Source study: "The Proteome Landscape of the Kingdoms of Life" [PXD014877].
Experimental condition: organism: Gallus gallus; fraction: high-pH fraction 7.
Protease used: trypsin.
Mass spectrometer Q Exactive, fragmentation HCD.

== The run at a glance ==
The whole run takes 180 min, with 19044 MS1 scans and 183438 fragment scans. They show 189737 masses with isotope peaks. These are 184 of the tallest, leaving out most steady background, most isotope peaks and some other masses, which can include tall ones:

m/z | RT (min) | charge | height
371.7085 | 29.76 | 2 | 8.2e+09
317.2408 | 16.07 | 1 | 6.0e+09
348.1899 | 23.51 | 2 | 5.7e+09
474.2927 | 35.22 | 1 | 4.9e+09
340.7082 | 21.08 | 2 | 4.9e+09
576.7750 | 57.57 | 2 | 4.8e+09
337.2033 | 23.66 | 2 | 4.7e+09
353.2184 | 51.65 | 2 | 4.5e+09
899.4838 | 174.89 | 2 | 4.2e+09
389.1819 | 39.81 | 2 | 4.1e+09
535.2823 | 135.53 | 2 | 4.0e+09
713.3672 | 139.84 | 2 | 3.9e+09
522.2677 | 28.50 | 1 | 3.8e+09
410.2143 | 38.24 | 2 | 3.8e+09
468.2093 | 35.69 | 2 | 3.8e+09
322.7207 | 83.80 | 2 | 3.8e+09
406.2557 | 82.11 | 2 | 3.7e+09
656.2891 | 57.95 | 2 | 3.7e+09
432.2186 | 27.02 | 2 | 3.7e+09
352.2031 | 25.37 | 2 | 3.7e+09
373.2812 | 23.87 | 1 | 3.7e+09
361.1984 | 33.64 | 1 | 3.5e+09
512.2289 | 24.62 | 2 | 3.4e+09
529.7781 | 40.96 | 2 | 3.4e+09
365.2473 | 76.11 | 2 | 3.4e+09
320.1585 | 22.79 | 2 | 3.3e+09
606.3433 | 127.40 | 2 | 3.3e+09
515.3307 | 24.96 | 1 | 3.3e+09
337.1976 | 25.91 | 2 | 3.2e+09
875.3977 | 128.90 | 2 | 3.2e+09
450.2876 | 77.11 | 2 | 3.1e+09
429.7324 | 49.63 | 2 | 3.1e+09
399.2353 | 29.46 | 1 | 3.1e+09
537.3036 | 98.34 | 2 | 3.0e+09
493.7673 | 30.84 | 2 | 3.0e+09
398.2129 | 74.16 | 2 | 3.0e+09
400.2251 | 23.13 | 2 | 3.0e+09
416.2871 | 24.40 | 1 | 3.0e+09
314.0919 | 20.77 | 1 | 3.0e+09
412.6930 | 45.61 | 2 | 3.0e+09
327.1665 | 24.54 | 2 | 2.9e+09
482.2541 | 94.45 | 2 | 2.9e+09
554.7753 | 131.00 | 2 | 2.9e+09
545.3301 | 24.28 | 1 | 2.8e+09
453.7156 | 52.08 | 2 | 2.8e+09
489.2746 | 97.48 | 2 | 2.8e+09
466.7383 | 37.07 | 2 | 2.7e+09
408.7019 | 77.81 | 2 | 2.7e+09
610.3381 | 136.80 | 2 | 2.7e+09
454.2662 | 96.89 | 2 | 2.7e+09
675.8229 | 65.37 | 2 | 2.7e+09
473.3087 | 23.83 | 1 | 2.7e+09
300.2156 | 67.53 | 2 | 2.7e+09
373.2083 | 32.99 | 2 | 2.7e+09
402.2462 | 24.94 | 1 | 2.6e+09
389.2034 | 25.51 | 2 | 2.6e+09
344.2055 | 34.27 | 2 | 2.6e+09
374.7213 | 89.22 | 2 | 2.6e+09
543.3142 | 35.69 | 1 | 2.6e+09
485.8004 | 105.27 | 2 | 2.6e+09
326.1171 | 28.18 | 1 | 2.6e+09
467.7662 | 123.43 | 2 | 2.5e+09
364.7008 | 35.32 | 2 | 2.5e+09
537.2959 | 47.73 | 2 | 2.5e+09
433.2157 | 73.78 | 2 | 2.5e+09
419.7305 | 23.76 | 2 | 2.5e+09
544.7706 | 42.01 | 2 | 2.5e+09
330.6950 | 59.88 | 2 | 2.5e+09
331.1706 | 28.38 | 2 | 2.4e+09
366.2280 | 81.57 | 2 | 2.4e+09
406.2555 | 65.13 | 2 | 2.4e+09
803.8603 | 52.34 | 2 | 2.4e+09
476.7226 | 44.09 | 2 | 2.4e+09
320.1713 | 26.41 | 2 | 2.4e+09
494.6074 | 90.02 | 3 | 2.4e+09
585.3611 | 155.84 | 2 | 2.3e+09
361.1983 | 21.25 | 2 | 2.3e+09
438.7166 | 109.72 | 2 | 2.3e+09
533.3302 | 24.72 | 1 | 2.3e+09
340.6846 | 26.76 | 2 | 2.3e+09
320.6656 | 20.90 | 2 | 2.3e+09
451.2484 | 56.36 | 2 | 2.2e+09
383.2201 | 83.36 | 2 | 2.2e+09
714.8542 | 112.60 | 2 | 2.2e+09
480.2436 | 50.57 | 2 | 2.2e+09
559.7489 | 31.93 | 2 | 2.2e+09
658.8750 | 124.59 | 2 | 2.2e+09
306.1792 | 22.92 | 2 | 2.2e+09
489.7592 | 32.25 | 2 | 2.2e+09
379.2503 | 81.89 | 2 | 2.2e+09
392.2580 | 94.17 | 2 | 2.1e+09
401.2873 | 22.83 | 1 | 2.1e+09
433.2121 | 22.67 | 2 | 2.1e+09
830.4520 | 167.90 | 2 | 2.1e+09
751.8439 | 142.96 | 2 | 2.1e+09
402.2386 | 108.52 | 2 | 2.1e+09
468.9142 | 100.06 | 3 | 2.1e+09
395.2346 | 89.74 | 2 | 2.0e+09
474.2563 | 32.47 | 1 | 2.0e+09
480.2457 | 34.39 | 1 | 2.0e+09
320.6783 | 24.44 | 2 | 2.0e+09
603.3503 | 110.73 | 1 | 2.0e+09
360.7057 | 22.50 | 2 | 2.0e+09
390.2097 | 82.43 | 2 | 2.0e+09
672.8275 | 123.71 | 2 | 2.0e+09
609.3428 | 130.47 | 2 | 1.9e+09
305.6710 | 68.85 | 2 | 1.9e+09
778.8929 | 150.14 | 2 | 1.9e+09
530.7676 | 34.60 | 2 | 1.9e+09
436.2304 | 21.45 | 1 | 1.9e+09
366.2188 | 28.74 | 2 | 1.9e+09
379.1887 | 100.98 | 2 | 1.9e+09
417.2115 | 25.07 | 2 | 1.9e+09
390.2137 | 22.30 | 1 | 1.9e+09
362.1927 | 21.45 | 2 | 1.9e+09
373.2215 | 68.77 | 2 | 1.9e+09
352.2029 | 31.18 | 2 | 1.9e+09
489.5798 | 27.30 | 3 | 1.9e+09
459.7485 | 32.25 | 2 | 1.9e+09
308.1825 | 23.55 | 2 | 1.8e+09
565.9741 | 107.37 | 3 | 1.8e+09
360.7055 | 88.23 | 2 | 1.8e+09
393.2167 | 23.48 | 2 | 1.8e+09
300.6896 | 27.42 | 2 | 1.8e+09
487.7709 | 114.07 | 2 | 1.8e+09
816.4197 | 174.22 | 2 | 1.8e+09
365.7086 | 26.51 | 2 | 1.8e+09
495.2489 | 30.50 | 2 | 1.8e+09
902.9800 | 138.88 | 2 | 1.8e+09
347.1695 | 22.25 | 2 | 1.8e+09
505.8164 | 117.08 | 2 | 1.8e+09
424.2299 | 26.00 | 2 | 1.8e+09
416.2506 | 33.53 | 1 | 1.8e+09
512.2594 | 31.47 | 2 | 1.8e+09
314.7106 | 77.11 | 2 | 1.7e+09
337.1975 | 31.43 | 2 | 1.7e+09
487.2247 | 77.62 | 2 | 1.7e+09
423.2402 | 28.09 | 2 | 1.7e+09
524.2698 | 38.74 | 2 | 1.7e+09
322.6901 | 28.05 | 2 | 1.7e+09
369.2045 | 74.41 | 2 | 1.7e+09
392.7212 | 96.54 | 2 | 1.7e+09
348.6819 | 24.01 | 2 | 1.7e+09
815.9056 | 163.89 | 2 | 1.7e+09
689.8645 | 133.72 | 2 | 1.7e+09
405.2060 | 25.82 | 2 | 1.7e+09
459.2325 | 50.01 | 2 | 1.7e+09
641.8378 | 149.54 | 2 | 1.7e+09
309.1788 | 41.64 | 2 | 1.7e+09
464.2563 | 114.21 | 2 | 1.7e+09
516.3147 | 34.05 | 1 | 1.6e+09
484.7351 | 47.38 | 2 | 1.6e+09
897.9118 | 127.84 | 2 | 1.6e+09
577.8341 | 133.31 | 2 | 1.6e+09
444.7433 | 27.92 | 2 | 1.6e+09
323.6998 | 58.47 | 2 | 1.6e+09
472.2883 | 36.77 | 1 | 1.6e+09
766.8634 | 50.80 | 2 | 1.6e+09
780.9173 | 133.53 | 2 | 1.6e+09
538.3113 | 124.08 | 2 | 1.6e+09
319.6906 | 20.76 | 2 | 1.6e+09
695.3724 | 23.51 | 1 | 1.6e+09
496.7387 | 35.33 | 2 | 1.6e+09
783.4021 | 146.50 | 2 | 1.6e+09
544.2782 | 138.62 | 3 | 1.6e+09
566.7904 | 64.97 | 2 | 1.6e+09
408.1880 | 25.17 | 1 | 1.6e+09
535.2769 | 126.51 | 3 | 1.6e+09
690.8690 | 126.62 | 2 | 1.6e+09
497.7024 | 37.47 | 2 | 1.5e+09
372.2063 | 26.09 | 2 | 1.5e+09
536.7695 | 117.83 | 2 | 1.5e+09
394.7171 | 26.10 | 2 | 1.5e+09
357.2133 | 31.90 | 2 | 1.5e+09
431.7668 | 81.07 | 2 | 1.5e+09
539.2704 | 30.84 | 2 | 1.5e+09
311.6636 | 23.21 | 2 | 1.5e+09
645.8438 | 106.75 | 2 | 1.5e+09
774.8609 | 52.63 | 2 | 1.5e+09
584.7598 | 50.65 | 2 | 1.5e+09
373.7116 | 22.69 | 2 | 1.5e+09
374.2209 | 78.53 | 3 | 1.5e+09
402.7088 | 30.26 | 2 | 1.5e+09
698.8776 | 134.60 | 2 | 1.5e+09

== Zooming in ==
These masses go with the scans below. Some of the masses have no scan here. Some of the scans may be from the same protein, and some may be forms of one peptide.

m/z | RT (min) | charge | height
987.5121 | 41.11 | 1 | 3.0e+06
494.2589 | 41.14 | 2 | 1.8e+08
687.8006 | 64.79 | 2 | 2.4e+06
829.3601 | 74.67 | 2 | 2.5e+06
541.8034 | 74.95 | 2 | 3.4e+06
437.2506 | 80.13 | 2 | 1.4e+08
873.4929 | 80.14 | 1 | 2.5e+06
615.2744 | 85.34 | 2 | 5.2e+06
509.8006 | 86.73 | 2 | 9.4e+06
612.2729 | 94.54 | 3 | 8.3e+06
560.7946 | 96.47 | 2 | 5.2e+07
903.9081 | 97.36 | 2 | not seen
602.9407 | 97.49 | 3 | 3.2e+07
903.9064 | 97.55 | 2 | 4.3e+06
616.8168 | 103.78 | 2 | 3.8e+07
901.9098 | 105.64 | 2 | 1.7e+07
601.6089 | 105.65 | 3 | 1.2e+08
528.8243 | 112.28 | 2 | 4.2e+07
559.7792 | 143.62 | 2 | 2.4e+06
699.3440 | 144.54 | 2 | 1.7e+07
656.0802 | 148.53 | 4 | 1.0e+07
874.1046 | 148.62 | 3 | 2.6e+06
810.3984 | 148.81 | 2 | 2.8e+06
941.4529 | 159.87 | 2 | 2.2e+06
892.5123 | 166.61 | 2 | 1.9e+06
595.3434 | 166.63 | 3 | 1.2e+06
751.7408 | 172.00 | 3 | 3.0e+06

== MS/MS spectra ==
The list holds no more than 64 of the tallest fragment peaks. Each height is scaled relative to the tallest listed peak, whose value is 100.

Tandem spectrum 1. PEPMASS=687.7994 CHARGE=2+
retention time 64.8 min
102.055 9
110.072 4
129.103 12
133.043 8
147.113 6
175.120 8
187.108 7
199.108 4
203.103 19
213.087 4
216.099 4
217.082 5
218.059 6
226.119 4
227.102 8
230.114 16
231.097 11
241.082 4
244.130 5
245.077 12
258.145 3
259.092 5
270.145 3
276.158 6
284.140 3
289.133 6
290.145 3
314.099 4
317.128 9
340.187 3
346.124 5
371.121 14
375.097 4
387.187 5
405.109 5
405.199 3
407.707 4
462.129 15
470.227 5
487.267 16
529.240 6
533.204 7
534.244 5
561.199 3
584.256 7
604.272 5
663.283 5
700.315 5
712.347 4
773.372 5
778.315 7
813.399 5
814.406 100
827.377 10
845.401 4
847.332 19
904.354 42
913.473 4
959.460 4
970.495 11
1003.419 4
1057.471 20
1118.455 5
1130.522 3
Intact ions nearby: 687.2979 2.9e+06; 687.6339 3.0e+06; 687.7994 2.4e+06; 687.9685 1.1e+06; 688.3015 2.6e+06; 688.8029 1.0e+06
Candidate sequences:
  DEC[Carbamidomethyl]GVPINAEDR [99%]
Fragment assignments: {"imm. E": 102.055, "imm. C(cam)": 133.043, "y1": 175.120, "a2": 217.082, "b2": 245.077, "y2": 290.145, "C[Carbamidomethyl]GV internal": 317.128, "b3": 405.109, "y7(2+)": 407.707, "b4": 462.129, "a5": 533.204, "b5": 561.199, "y5": 604.272, "y7": 814.406, "y8": 913.473, "y9": 970.495, "y10": 1130.522}

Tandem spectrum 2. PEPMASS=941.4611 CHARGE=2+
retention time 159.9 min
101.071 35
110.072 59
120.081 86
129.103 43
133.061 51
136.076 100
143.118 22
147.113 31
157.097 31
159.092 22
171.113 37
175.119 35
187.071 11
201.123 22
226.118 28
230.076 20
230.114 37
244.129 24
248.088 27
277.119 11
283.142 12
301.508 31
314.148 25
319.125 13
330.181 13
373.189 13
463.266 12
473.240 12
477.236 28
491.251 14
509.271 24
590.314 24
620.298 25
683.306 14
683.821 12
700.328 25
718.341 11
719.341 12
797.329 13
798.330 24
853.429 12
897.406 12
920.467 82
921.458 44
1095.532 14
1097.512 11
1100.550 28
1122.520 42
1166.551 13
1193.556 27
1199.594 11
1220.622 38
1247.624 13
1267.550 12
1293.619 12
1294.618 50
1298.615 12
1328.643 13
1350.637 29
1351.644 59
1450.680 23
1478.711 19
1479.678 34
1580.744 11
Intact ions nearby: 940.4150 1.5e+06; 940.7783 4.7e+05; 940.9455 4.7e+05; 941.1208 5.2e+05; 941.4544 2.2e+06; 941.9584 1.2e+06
Candidate sequences:
  GVSFYEVSPHLYAIADN [90%]
Fragment assignments: {"imm. H": 110.072, "imm. F": 120.081, "a2": 129.103, "y1": 133.061, "imm. Y": 136.076, "b2": 157.097, "b3-H2O": 226.118, "y2-H2O": 230.076, "b3": 244.129, "y2": 248.088, "y3": 319.125, "b4-H2O": 373.189, "b6": 683.306, "y10": 1100.550, "y11": 1199.594, "y12": 1328.643, "b13": 1450.680}

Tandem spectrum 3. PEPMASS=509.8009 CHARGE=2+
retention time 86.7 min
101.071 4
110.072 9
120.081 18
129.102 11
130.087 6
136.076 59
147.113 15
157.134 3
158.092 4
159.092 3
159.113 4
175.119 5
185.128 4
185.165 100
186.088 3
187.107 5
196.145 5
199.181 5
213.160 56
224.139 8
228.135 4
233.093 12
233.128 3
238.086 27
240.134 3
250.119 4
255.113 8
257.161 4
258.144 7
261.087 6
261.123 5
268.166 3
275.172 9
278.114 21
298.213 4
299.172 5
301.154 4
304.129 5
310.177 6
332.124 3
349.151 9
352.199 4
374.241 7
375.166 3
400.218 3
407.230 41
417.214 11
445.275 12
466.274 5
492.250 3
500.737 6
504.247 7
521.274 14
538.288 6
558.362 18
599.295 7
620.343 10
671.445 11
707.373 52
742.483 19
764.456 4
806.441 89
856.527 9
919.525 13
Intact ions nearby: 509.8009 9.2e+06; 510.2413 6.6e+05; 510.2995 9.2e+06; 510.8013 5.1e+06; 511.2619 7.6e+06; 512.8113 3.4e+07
Candidate sequences:
  VLVSVNPYK [99%]
Fragment assignments: {"y1-H2O": 129.102, "y1-NH3": 130.087, "imm. Y": 136.076, "y1": 147.113, "VS-CO internal": 159.113, "a2": 185.165, "VS internal": 187.107, "b2": 213.160, "PY-CO internal": 233.128, "PY internal": 261.123, "y2": 310.177, "NPY internal": 375.166, "VSVN internal": 400.218, "y3": 407.230, "y4-NH3": 504.247, "y4": 521.274, "y5": 620.343, "y6": 707.373, "y7": 806.441, "y8": 919.525}

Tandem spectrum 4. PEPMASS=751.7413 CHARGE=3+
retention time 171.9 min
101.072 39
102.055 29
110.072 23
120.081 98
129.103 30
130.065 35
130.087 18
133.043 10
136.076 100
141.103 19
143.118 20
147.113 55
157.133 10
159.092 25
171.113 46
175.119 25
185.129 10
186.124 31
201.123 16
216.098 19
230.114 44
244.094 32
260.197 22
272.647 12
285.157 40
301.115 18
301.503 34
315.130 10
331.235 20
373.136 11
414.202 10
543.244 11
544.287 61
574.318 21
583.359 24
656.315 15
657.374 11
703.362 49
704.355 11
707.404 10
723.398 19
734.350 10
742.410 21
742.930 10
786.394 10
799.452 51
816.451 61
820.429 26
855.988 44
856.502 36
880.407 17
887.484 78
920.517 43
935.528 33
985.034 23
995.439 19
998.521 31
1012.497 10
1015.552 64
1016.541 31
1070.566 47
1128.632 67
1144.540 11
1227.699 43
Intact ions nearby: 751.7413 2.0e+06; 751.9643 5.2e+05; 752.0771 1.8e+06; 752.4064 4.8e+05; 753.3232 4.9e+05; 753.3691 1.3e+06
Candidate sequences:
  LGNEEINAK[Carbamidomethyl]VLQALENEAIK [70%]
Fragment assignments: {"imm. Q": 101.072, "imm. E": 102.055, "y1-H2O": 129.103, "y1-NH3": 130.087, "a2": 143.118, "y1": 147.113, "AL-CO internal": 157.133, "b2": 171.113, "AL internal": 185.129, "NE-CO internal": 216.098, "NE internal": 244.094, "y2": 260.197, "b3": 285.157, "GNE internal": 301.115, "NEA internal": 315.130, "y3": 331.235, "NEE internal": 373.136, "b4": 414.202, "b5": 543.244, "y5": 574.318, "b6": 656.315, "y6": 703.362, "y14(2+)": 799.452, "y7": 816.451, "y15(2+)": 855.988, "y8": 887.484, "y16(2+)": 920.517, "y17(2+)": 985.034, "y9-NH3": 998.521, "y9": 1015.552, "y19(2+)": 1070.566, "y10": 1128.632, "y11": 1227.699}

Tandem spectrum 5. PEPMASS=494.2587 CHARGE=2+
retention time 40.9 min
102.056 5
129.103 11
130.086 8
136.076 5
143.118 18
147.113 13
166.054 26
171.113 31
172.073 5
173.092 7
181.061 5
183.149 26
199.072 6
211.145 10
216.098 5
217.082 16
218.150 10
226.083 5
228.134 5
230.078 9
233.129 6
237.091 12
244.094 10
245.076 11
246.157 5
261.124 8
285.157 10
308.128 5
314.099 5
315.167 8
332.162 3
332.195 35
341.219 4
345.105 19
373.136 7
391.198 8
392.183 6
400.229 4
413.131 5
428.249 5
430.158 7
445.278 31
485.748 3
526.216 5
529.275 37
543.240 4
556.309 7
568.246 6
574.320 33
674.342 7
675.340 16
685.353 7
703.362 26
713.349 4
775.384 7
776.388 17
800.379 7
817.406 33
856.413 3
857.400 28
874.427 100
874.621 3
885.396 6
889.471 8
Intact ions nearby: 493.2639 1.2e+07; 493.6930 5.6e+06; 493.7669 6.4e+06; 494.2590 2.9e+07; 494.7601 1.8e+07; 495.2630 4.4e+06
Candidate sequences:
  LGNEEINAK [99%]
Fragment assignments: {"imm. E": 102.056, "y1-H2O": 129.103, "y1-NH3": 130.086, "a2": 143.118, "y1": 147.113, "b2": 171.113, "GN internal": 172.073, "NE-CO internal": 216.098, "y2": 218.150, "NE-H2O internal": 226.083, "IN internal": 228.134, "NE internal": 244.094, "b3": 285.157, "y3-NH3": 315.167, "y3": 332.195, "NEE internal": 373.136, "y4-NH3": 428.249, "GNEE internal": 430.158, "y4": 445.278, "p-NH3(2+)": 485.748, "b5-NH3": 526.216, "b5": 543.240, "y5-H2O": 556.309, "y5": 574.320, "y6-H2O": 685.353, "y6": 703.362, "y7-NH3": 800.379, "y7": 817.406, "y8-H2O": 856.413, "y8-NH3": 857.400, "y8": 874.427}

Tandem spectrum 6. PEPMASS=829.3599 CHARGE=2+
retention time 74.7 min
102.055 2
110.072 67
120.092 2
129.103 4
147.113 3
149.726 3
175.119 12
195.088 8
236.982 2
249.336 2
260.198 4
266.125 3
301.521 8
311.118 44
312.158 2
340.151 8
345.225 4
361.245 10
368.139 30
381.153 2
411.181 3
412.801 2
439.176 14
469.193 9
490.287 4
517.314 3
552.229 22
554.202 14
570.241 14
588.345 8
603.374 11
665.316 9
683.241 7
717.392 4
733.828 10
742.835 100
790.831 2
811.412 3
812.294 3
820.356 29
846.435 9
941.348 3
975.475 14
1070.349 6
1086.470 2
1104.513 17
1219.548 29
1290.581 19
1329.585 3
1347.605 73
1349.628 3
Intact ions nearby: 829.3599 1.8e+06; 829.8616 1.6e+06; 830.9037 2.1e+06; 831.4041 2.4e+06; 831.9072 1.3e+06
Candidate sequences:
  [Acetyl]-MHGADEEEEATAAVR [99%]
Fragment assignments: {"imm. E": 102.055, "imm. H": 110.072, "y1": 175.119, "HG internal": 195.088, "HGA internal": 266.125, "b2": 311.118, "y3": 345.225, "b3": 368.139, "HGAD internal": 381.153, "a4": 411.181, "b4": 439.176, "y5": 517.314, "b5": 554.202, "y6": 588.345, "b6": 683.241, "y7": 717.392, "y14-H2O(2+)": 733.828, "y14(2+)": 742.835, "b7": 812.294, "p-H2O(2+)": 820.356, "y8": 846.435, "y9": 975.475, "y10": 1104.513, "y11": 1219.548, "y12": 1290.581, "y13-H2O": 1329.585, "y13": 1347.605}

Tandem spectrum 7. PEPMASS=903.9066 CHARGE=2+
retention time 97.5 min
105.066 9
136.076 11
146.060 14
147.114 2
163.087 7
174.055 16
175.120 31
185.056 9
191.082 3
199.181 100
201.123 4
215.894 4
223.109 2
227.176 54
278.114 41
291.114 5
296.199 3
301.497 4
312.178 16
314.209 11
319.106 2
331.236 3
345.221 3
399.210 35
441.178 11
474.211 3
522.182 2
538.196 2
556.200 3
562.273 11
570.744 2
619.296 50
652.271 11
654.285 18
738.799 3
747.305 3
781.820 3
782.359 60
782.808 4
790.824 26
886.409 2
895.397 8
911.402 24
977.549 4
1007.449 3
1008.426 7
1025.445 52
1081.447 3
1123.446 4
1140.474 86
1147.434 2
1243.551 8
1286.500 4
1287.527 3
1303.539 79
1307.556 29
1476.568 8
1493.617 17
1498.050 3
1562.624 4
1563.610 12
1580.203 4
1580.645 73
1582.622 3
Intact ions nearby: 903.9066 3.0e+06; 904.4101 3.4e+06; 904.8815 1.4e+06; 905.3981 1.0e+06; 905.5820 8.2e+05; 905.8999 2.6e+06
Candidate sequences:
  LISW[Trp->Kynurenin]YDNEYGYSHR [90%]
Fragment assignments: {"imm. Y": 136.076, "y1": 175.120, "a2": 199.181, "IS internal": 201.123, "b2": 227.176, "SW[Trp->Kynurenin] internal": 278.114, "b3-H2O": 296.199, "y2": 312.178, "b3": 314.209, "y3": 399.210, "SW[Trp->Kynurenin]Y internal": 441.178, "YDNE internal": 522.182, "y4": 562.273, "y9(2+)": 570.744, "y5": 619.296, "y10(2+)": 652.271, "y11-NH3(2+)": 738.799, "y11(2+)": 747.305, "y12-H2O(2+)": 781.820, "y12(2+)": 790.824, "p-NH3(2+)": 895.397, "y7": 911.402, "b8-H2O": 1007.449, "b8-NH3": 1008.426, "y9-NH3": 1123.446, "y9": 1140.474, "y10-NH3": 1286.500, "y10": 1303.539, "y11": 1493.617, "y12-H2O": 1562.624, "y12-NH3": 1563.610, "y12": 1580.645}

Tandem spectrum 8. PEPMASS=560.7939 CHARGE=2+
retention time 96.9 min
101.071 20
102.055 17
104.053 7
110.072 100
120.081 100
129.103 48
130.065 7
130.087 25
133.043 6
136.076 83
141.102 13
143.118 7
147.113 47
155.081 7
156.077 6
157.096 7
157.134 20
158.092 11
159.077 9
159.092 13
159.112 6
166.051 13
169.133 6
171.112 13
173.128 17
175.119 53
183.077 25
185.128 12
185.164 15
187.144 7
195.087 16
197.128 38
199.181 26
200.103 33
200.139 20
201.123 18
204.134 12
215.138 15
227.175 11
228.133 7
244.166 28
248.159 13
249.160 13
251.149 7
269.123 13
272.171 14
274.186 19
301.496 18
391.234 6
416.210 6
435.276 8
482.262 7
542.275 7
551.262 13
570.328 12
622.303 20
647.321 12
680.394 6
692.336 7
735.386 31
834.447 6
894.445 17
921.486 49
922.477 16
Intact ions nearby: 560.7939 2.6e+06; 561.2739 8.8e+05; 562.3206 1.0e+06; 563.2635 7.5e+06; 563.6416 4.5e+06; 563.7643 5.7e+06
Candidate sequences:
  AQSVIAC[Carbamidomethyl]FPK [99%]
Fragment assignments: {"imm. Q": 101.071, "imm. F": 120.081, "y1-H2O": 129.103, "y1-NH3": 130.087, "imm. C(cam)": 133.043, "y1": 147.113, "b2-NH3": 183.077, "b2": 200.103, "y2": 244.166, "b3-H2O": 269.123, "y3": 391.234, "b5-NH3": 482.262, "y4": 551.262, "b6": 570.328, "y5": 622.303, "y6": 735.386, "y7": 834.447, "y8": 921.486}

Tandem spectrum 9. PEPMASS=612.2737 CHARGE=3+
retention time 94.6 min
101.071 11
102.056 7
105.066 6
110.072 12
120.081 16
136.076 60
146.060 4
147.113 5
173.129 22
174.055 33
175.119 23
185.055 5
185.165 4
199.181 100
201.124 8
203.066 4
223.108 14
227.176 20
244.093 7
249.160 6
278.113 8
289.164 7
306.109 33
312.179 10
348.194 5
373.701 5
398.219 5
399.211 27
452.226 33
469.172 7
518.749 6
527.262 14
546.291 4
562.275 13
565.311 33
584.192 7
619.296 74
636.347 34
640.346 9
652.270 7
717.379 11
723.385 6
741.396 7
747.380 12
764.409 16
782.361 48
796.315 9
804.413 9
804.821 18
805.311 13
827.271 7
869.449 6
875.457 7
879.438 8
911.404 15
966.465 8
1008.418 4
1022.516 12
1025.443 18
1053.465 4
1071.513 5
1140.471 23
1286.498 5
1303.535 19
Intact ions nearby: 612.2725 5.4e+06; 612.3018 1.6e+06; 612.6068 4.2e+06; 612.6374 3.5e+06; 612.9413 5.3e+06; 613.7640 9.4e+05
Compared with scan 7, this peptide measures about 28.00 Da heavier. Recurring here: scan 7's y2, y3, y4, y5, y7, y9, y10 and y10(2+). Shifted by that mass, divided by the ion's charge: that scan's y12(2+) to 804.821.
Candidate sequences:
  LISW[Dioxidation]YDNEYGYSHR [90%]
Fragment assignments: {"imm. E": 102.056, "imm. H": 110.072, "imm. Y": 136.076, "IS-CO internal": 173.129, "y1": 175.119, "a2": 199.181, "IS internal": 201.124, "b2": 227.176, "NE internal": 244.093, "SW[Dioxidation]-CO internal": 278.113, "SW[Dioxidation] internal": 306.109, "y2": 312.179, "y3": 399.211, "SW[Dioxidation]Y internal": 469.172, "y4": 562.275, "y5": 619.296, "y10(2+)": 652.270, "y6": 782.361, "y12-NH3(2+)": 796.315, "y12(2+)": 804.821, "y7": 911.404, "y8-NH3": 1008.418, "y8": 1025.443, "y9": 1140.471, "y10-NH3": 1286.498, "y10": 1303.535}

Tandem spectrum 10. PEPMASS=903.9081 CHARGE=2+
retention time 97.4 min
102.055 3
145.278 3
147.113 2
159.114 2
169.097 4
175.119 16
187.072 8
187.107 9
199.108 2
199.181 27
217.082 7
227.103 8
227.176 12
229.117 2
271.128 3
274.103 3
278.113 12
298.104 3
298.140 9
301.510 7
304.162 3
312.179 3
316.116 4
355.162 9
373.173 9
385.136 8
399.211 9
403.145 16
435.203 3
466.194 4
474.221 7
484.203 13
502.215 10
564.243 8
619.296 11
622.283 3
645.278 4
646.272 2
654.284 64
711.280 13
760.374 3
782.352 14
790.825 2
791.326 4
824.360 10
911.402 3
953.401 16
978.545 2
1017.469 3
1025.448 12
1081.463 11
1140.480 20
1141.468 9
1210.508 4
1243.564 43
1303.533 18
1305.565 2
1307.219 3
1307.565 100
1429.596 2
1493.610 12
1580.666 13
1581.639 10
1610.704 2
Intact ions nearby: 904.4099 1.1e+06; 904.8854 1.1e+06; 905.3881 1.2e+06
The same precursor as scan 7 and at about the same time. Recurring here: scan 7's y2, y3, y5, y7, y9, y10, y11 and y12(2+).
Candidate sequences:
  LISW[Trp->Kynurenin]YDNEYGYSHR [90%]
Fragment assignments: {"imm. E": 102.055, "y1": 175.119, "a2": 199.181, "b2": 227.176, "y2": 312.179, "y3": 399.211, "y5": 619.296, "y6": 782.352, "y12(2+)": 790.825, "y12(2+) 13C": 791.326, "y7": 911.402, "y9": 1140.480, "y10": 1303.533, "y11": 1493.610}

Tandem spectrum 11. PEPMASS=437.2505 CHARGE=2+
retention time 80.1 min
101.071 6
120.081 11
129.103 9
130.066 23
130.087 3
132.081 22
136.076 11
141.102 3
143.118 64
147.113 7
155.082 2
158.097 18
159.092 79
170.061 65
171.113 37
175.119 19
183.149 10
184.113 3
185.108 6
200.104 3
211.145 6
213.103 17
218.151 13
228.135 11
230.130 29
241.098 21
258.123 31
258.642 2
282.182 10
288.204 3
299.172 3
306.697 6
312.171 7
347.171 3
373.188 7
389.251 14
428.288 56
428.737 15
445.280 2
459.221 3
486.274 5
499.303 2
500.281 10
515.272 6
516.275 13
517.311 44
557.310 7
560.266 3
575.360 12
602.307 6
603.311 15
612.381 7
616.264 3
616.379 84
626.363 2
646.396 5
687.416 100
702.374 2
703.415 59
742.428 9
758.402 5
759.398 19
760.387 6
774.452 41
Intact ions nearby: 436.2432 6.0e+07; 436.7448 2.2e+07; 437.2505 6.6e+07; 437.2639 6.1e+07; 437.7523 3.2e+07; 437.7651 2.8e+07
Candidate sequences:
  WAVQTIR [98%]
Fragment assignments: {"imm. Q": 101.071, "imm. W": 159.092, "y1": 175.119, "a2": 230.130, "b2": 258.123, "y2": 288.204, "AVQ internal": 299.172, "y3": 389.251, "p-NH3(2+)": 428.737, "y4-H2O": 499.303, "y4-NH3": 500.281, "y4": 517.311, "y5": 616.379, "y6": 687.416}

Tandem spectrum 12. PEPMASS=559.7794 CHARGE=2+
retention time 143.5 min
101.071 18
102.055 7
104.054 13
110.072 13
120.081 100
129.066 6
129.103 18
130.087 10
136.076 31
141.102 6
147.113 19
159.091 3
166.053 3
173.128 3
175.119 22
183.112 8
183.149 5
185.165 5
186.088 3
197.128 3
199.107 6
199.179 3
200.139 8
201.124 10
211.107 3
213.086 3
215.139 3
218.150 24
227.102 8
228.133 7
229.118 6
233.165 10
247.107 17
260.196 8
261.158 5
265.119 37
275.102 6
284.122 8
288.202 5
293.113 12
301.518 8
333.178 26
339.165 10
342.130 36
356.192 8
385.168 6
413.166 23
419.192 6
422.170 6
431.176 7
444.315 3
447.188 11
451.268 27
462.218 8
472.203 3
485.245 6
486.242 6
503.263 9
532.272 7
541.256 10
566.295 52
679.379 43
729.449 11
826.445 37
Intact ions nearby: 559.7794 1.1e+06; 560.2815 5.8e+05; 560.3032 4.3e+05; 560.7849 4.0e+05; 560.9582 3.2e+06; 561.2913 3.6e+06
Candidate sequences:
  EYFLDYIR [99%]
Fragment assignments: {"a1": 102.055, "imm. F": 120.081, "imm. Y": 136.076, "y1": 175.119, "LD-CO internal": 201.124, "LD internal": 229.118, "FL-CO internal": 233.165, "FL internal": 261.158, "a2": 265.119, "b2-H2O": 275.102, "y2": 288.202, "b2": 293.113, "b3-H2O": 422.170, "y3": 451.268, "y4": 566.295, "y5": 679.379, "y6": 826.445}

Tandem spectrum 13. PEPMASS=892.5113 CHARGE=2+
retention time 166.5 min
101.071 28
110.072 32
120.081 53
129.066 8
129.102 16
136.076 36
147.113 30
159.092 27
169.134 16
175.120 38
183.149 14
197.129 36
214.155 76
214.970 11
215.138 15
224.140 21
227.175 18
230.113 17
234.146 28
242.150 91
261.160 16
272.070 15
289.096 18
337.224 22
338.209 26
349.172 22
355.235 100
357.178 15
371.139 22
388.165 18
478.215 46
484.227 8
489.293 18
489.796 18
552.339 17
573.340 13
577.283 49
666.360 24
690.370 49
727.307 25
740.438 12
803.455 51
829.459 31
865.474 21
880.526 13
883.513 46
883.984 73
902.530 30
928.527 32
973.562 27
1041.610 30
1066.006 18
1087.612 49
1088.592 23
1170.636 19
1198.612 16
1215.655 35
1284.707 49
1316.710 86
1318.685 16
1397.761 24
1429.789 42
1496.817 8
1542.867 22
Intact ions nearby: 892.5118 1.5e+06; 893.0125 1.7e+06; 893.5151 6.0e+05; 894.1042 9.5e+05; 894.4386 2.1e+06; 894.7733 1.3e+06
Candidate sequences:
  QLLLTQNAVIIVEDSK [99%]
Fragment assignments: {"a1": 101.071, "y1-H2O": 129.102, "y1": 147.113, "LT-H2O internal": 197.129, "a2": 214.155, "LT internal": 215.138, "b2-H2O": 224.140, "LL internal": 227.175, "TQ internal": 230.113, "y2": 234.146, "b2": 242.150, "b3-H2O": 337.224, "b3-NH3": 338.209, "y3": 349.172, "b3": 355.235, "y4": 478.215, "b5-NH3": 552.339, "y5": 577.283, "y6": 690.370, "y7": 803.455, "b8-NH3": 865.474, "p-H2O(2+)": 883.513, "y8": 902.530, "y9": 973.562, "y10": 1087.612, "y11": 1215.655, "y12": 1316.710, "y13": 1429.789, "y14": 1542.867}
Probable second peptide in the scan: QC[Carbamidomethyl]VINELVQQGLEVR [z=2] - y1 175.120, b2 289.096, b3 388.165, y5 573.340, y7 829.459, y8 928.527, y9 1041.610

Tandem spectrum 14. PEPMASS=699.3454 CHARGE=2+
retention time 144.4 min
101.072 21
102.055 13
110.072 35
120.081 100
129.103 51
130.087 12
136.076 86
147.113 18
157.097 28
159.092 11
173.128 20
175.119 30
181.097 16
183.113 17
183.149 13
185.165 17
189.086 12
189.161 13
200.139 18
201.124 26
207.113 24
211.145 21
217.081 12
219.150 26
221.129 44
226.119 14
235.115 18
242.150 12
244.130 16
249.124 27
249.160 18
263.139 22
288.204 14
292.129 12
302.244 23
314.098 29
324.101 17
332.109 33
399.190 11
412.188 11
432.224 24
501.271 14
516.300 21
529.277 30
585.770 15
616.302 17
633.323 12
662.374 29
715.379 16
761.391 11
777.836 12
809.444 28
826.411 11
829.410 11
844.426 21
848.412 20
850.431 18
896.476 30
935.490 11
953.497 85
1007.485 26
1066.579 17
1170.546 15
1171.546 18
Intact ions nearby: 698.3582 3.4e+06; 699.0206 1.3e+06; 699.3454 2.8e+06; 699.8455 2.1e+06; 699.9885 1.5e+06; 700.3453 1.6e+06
Against scan 2, this peptide measures about 484.23 Da lighter. Shared peaks include scan 2's b2 and b3. Moved by the same mass: that scan's y11 to 715.379 (y6 here), y12 to 844.426 (y7 here).
Candidate sequences:
  GVSFYEVSPHLY [90%]
Fragment assignments: {"imm. E": 102.055, "imm. H": 110.072, "imm. F": 120.081, "a2": 129.103, "imm. Y": 136.076, "b2": 157.097, "b3-H2O": 226.119, "b3": 244.130, "y3": 432.224, "y4": 529.277, "y6": 715.379, "y7-H2O": 826.411, "y7": 844.426, "y8": 1007.485}

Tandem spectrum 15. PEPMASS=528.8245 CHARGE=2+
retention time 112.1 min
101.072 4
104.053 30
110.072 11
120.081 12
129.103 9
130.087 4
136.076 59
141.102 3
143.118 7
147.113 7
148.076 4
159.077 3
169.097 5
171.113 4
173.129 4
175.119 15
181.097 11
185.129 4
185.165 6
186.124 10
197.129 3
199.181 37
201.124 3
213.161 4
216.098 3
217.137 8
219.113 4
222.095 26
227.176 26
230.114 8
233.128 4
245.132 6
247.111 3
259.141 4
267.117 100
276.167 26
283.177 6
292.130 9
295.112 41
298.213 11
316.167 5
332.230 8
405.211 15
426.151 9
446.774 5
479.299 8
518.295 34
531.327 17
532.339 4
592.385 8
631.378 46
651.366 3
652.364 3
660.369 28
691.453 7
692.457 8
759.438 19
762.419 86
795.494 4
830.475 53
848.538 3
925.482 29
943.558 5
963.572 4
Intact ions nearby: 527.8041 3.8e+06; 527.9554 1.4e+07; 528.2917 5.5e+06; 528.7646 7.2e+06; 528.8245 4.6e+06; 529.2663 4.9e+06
Candidate sequences:
  LLAVEGSVLR [90%]
Fragment assignments: {"y1": 175.119, "a2": 199.181, "b2": 227.176, "b3": 298.213, "y5": 531.327, "b7-H2O": 652.364, "y6": 660.369, "y7": 759.438, "y8": 830.475, "y9": 943.558}
Probable second peptide in the scan: MYMLIETR [z=2] - y2 276.167, b2 295.112, y3 405.211, b3 426.151, y4 518.295, y5 631.378, y6 762.419, y7 925.482

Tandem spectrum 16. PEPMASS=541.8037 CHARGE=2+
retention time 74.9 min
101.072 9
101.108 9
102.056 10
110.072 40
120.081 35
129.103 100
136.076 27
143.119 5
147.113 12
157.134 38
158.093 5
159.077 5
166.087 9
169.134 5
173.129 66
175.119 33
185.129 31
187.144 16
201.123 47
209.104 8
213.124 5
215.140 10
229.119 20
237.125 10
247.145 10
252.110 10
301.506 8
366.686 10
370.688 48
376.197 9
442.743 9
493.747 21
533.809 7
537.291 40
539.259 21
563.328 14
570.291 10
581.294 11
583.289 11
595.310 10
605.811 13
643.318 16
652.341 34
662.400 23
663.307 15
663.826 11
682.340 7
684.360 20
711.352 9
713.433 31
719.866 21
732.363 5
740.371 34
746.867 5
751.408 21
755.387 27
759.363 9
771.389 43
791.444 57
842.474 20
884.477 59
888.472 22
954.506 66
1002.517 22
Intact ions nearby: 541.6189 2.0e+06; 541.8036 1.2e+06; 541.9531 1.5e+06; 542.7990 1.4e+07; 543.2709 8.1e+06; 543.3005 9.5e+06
Candidate sequences:
  KYEVFLQR [99%]
Fragment assignments: {"imm. Q": 101.072, "a1": 101.108, "imm. E": 102.056, "imm. F": 120.081, "imm. Y": 136.076, "y1-NH3": 158.093, "y1": 175.119, "y4": 563.328, "y5": 662.400, "y6": 791.444, "y7": 954.506}

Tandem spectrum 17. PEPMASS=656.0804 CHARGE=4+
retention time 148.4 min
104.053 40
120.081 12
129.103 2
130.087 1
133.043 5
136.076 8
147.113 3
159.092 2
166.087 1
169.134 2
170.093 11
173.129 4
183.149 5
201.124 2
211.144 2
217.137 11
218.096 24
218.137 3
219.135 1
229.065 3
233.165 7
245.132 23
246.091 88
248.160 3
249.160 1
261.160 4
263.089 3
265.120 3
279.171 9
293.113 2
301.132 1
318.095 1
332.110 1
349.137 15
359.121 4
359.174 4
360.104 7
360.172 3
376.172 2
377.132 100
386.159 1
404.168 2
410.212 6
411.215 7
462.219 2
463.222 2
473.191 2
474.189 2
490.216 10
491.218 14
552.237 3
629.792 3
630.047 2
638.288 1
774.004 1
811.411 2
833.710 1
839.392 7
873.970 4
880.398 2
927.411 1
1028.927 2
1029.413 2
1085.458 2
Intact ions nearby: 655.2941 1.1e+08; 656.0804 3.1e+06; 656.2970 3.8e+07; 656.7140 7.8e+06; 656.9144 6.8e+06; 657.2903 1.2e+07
Candidate sequences: not identified

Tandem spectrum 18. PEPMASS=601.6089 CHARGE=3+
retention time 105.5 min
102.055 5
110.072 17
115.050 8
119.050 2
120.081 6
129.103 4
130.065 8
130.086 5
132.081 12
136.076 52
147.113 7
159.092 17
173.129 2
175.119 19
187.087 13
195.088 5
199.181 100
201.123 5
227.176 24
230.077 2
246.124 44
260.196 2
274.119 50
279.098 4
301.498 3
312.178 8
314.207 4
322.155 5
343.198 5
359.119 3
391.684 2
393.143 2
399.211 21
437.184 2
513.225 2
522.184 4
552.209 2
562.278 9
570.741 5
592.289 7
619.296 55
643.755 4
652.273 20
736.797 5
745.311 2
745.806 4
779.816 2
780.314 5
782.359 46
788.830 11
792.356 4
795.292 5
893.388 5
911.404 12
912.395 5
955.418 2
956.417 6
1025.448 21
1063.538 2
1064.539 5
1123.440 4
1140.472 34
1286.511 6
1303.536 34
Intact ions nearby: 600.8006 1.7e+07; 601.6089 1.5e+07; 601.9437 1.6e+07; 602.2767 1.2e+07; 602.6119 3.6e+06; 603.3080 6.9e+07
Against scan 7, this peptide measures about 3.99 Da lighter. Shared peaks include scan 7's y3, y4, y5, y7, y9, y9(2+), y10 and y10(2+). Moved by the same mass, divided by the ion's charge: that scan's y11(2+) to 745.311, y12(2+) to 788.830.
Candidate sequences:
  LISWYDNEYGYSHR [99%]
Fragment assignments: {"imm. E": 102.055, "imm. H": 110.072, "imm. Y": 136.076, "imm. W": 159.092, "IS-CO internal": 173.129, "y1": 175.119, "a2": 199.181, "IS internal": 201.123, "b2": 227.176, "DN internal": 230.077, "SW-CO internal": 246.124, "SW internal": 274.119, "YD internal": 279.098, "y2": 312.178, "b3": 314.207, "DNE internal": 359.119, "y6(2+)": 391.684, "YDN internal": 393.143, "y3": 399.211, "SWY internal": 437.184, "y8(2+)": 513.225, "YDNE internal": 522.184, "SWYD internal": 552.209, "y4": 562.278, "y9(2+)": 570.741, "y5": 619.296, "y10-NH3(2+)": 643.755, "y10(2+)": 652.273, "y11-NH3(2+)": 736.797, "y11(2+)": 745.311, "y11(2+) 13C": 745.806, "y12-H2O(2+)": 779.816, "y12-NH3(2+)": 780.314, "y6": 782.359, "y12(2+)": 788.830, "y7-H2O": 893.388, "y7": 911.404, "y8": 1025.448, "y9-NH3": 1123.440, "y9": 1140.472, "y10-NH3": 1286.511, "y10": 1303.536}

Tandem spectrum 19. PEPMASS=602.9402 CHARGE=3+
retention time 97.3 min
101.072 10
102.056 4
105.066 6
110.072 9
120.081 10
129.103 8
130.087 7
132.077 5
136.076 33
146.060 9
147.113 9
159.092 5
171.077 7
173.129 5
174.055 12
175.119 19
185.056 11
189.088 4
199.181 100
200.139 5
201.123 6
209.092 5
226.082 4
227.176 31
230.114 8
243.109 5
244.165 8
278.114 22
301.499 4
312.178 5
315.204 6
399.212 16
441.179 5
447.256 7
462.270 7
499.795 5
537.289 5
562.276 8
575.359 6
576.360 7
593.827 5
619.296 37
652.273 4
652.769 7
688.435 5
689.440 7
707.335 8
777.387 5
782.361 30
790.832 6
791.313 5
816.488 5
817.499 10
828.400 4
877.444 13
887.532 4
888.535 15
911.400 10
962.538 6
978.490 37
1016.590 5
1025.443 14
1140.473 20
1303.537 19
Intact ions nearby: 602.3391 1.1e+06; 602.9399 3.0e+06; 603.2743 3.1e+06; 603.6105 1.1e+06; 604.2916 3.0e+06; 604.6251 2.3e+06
The same neutral mass as scan 7, in a different charge state and at about the same time. Recurring here: that scan's y3, y4, y5, y7, y9, y10, y10(2+) and y12(2+).
Candidate sequences:
  LISW[Trp->Kynurenin]YDNEYGYSHR [90%]
Fragment assignments: {"imm. E": 102.056, "imm. H": 110.072, "imm. Y": 136.076, "imm. W": 159.092, "IS-CO internal": 173.129, "y1": 175.119, "a2": 199.181, "IS internal": 201.123, "b2": 227.176, "SW[Trp->Kynurenin] internal": 278.114, "y2": 312.178, "y3": 399.212, "SW[Trp->Kynurenin]Y internal": 441.179, "y4": 562.276, "y5": 619.296, "y10(2+)": 652.273, "y10(2+) 13C": 652.769, "y12(2+)": 790.832, "y7": 911.400, "y9": 1140.473, "y10": 1303.537}

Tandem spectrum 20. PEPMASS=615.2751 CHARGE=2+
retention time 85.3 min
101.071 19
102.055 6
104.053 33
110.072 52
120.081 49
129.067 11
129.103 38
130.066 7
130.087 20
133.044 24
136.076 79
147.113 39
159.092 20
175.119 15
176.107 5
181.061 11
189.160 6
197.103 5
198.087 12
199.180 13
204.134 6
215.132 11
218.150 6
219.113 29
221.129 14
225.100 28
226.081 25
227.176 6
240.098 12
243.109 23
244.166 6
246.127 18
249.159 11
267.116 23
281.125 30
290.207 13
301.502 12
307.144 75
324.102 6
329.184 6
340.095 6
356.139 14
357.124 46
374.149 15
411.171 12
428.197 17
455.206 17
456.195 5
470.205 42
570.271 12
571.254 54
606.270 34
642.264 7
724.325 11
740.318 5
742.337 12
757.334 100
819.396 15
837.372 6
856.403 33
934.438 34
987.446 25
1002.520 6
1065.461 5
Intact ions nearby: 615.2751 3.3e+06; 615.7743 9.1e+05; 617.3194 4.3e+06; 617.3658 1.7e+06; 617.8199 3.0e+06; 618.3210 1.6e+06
Candidate sequences:
  QNMVWTYC[Carbamidomethyl]K [99%]
Fragment assignments: {"a1": 101.071, "imm. M": 104.053, "y1-H2O": 129.103, "y1-NH3": 130.087, "imm. C(cam)": 133.044, "imm. Y": 136.076, "y1": 147.113, "imm. W": 159.092, "b2-H2O": 225.100, "b2-NH3": 226.081, "b2": 243.109, "y2": 307.144, "YC[Carbamidomethyl] internal": 324.102, "b3-H2O": 356.139, "b3-NH3": 357.124, "b3": 374.149, "b4-H2O": 455.206, "b4-NH3": 456.195, "y3": 470.205, "y4": 571.254, "p-H2O(2+)": 606.270, "b5-NH3": 642.264, "b6-H2O": 742.337, "y5": 757.334, "y6": 856.403, "y7": 987.446}

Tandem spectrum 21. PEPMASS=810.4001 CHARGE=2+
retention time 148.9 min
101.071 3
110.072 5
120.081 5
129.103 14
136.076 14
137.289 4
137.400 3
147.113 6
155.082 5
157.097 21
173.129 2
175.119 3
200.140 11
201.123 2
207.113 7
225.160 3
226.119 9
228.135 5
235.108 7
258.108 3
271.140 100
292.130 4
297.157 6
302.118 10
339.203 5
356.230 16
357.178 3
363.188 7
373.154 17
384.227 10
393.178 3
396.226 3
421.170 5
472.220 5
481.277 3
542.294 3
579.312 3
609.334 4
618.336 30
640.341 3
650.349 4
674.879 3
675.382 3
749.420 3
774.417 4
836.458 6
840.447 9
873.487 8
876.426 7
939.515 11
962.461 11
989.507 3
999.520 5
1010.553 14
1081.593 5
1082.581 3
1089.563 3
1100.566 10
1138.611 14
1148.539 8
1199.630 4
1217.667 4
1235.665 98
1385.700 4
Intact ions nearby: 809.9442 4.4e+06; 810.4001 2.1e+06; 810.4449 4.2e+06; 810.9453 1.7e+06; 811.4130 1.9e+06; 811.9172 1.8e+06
Candidate sequences:
  YAGEVTYSVAGFLDK [90%]
Fragment assignments: {"imm. F": 120.081, "y1-H2O": 129.103, "imm. Y": 136.076, "y1": 147.113, "a2": 207.113, "b2": 235.108, "b3": 292.130, "a4": 393.178, "b4": 421.170, "y5": 579.312, "y6": 650.349, "y7": 749.420, "y8": 836.458, "y9": 999.520, "y10": 1100.566, "y11": 1199.630, "y13": 1385.700}

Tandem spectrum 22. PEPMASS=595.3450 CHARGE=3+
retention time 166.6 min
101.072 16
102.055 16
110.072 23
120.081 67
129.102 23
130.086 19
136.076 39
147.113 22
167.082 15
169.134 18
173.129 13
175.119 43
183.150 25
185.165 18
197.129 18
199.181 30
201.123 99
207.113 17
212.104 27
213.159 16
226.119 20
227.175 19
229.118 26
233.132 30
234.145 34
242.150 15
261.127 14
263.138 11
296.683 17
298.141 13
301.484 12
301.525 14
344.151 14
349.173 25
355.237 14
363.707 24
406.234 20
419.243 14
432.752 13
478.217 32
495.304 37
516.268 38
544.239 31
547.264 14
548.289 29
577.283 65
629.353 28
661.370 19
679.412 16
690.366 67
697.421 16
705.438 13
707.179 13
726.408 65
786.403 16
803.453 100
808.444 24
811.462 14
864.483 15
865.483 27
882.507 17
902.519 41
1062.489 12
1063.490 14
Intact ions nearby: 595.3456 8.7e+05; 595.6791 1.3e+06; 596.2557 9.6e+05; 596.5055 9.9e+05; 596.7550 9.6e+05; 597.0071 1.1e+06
The same neutral mass as scan 13, at another charge and at about the same time. The peaks in common include scan 13's y1, y2, y3, y4, y5, y6, y7 and y8.
Candidate sequences:
  QLLLTQNAVIIVEDSK [99%]
Fragment assignments: {"a1": 101.072, "imm. E": 102.055, "y1-H2O": 129.102, "y1-NH3": 130.086, "y1": 147.113, "y2": 234.145, "b2": 242.150, "y3": 349.173, "b3": 355.237, "y4": 478.217, "y5": 577.283, "b6-H2O": 679.412, "y6": 690.366, "b6": 697.421, "y7": 803.453, "b7": 811.462, "b8-H2O": 864.483, "b8-NH3": 865.483, "b8": 882.507, "y8": 902.519}

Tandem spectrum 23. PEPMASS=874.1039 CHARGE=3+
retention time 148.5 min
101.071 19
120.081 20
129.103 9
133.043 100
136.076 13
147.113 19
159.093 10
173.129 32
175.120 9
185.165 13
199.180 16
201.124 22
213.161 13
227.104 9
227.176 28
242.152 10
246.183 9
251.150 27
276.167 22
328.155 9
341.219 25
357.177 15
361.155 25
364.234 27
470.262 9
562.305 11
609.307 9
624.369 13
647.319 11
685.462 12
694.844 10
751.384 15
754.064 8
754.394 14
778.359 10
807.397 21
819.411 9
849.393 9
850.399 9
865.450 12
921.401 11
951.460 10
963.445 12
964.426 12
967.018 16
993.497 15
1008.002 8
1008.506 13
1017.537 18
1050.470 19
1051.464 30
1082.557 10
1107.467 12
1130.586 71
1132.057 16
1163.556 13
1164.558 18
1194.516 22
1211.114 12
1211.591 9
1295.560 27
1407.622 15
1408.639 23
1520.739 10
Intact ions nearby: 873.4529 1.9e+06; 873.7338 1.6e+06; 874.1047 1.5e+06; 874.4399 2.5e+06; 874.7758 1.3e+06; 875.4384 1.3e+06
Candidate sequences:
  SLC[Carbamidomethyl]PETWPTWDGRPHDGVAVLVK [90%]
Fragment assignments: {"y1-H2O": 129.103, "imm. C(cam)": 133.043, "y1": 147.113, "imm. W": 159.093, "a2": 173.129, "b2": 201.124, "y2": 246.183, "PET internal": 328.155, "b3": 361.155, "y12(2+)": 624.369, "y7": 685.462, "y20(3+)": 754.064, "y20(3+) 13C": 754.394, "y16-NH3(2+)": 865.450, "y17(2+)": 967.018, "y18(2+)": 1017.537, "y20(2+)": 1130.586}
Probable second peptide in the scan: LIINELSNAMEANASR [z=2] - y1 175.120, b2 227.176, y6 647.319, y7 778.359, y8 849.393, y10 1050.470, y11 1163.556

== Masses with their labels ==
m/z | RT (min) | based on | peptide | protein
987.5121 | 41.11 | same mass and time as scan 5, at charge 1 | LGNEEINAK | MYO1C
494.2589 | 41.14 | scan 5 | LGNEEINAK | MYO1C
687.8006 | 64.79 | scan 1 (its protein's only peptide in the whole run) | DEC[Carbamidomethyl]GVPINAEDR | UVSSA (rests on one peptide)
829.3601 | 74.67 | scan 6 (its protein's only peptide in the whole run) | [Acetyl]-MHGADEEEEATAAVR | CDADC1 (rests on one peptide)
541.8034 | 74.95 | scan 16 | KYEVFLQR | MYO1C
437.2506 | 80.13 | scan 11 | WAVQTIR | MYO1C
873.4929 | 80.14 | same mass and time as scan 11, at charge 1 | WAVQTIR | MYO1C
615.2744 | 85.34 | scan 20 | QNMVWTYC[Carbamidomethyl]K | MYO1C
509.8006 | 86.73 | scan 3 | VLVSVNPYK | MYO1C
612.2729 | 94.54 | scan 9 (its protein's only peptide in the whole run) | LISW[Dioxidation]YDNEYGYSHR | GAPDHS (rests on one peptide)
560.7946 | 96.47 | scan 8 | AQSVIAC[Carbamidomethyl]FPK | PAXBP1
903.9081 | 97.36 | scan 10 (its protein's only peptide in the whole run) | LISW[Trp->Kynurenin]YDNEYGYSHR | GAPDHS (rests on one peptide)
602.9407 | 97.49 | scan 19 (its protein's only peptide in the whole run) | LISW[Trp->Kynurenin]YDNEYGYSHR | GAPDHS (rests on one peptide)
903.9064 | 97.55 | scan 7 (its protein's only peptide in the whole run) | LISW[Trp->Kynurenin]YDNEYGYSHR | GAPDHS (rests on one peptide)
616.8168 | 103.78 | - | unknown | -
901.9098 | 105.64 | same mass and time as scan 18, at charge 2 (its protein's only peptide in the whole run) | LISWYDNEYGYSHR | GAPDHS (rests on one peptide)
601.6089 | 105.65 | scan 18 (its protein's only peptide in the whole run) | LISWYDNEYGYSHR | GAPDHS (rests on one peptide)
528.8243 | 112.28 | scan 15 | LLAVEGSVLR | MYO1C
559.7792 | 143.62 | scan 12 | EYFLDYIR | MYO1C
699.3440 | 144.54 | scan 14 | GVSFYEVSPHLY | MYO1C
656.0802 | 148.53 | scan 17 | unknown | -
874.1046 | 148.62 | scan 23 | SLC[Carbamidomethyl]PETWPTWDGRPHDGVAVLVK | MYO1C
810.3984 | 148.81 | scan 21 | YAGEVTYSVAGFLDK | MYO1C
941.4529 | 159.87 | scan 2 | GVSFYEVSPHLYAIADN | MYO1C
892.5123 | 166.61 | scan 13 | QLLLTQNAVIIVEDSK | MYO1C
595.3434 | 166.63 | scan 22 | QLLLTQNAVIIVEDSK | MYO1C
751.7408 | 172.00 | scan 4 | LGNEEINAK[Carbamidomethyl]VLQALENEAIK (uncertain) | MYO1C, if the peptide is right

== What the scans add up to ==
- Scans 2, 3, 5, 11, 12, 13, 14, 15, 16, 20, 21, 22 and 23: 12 peptides of Unconventional myosin-Ic (MYO1C, Q5ZLA6). These scans cover residues 48-56, 71-87, 306-315, 512-526, 632-639, 642-664, 747-753, 771-778, 818-826, 866-874 and 904-919 of its 1028 residues. Scan 4 may belong here too.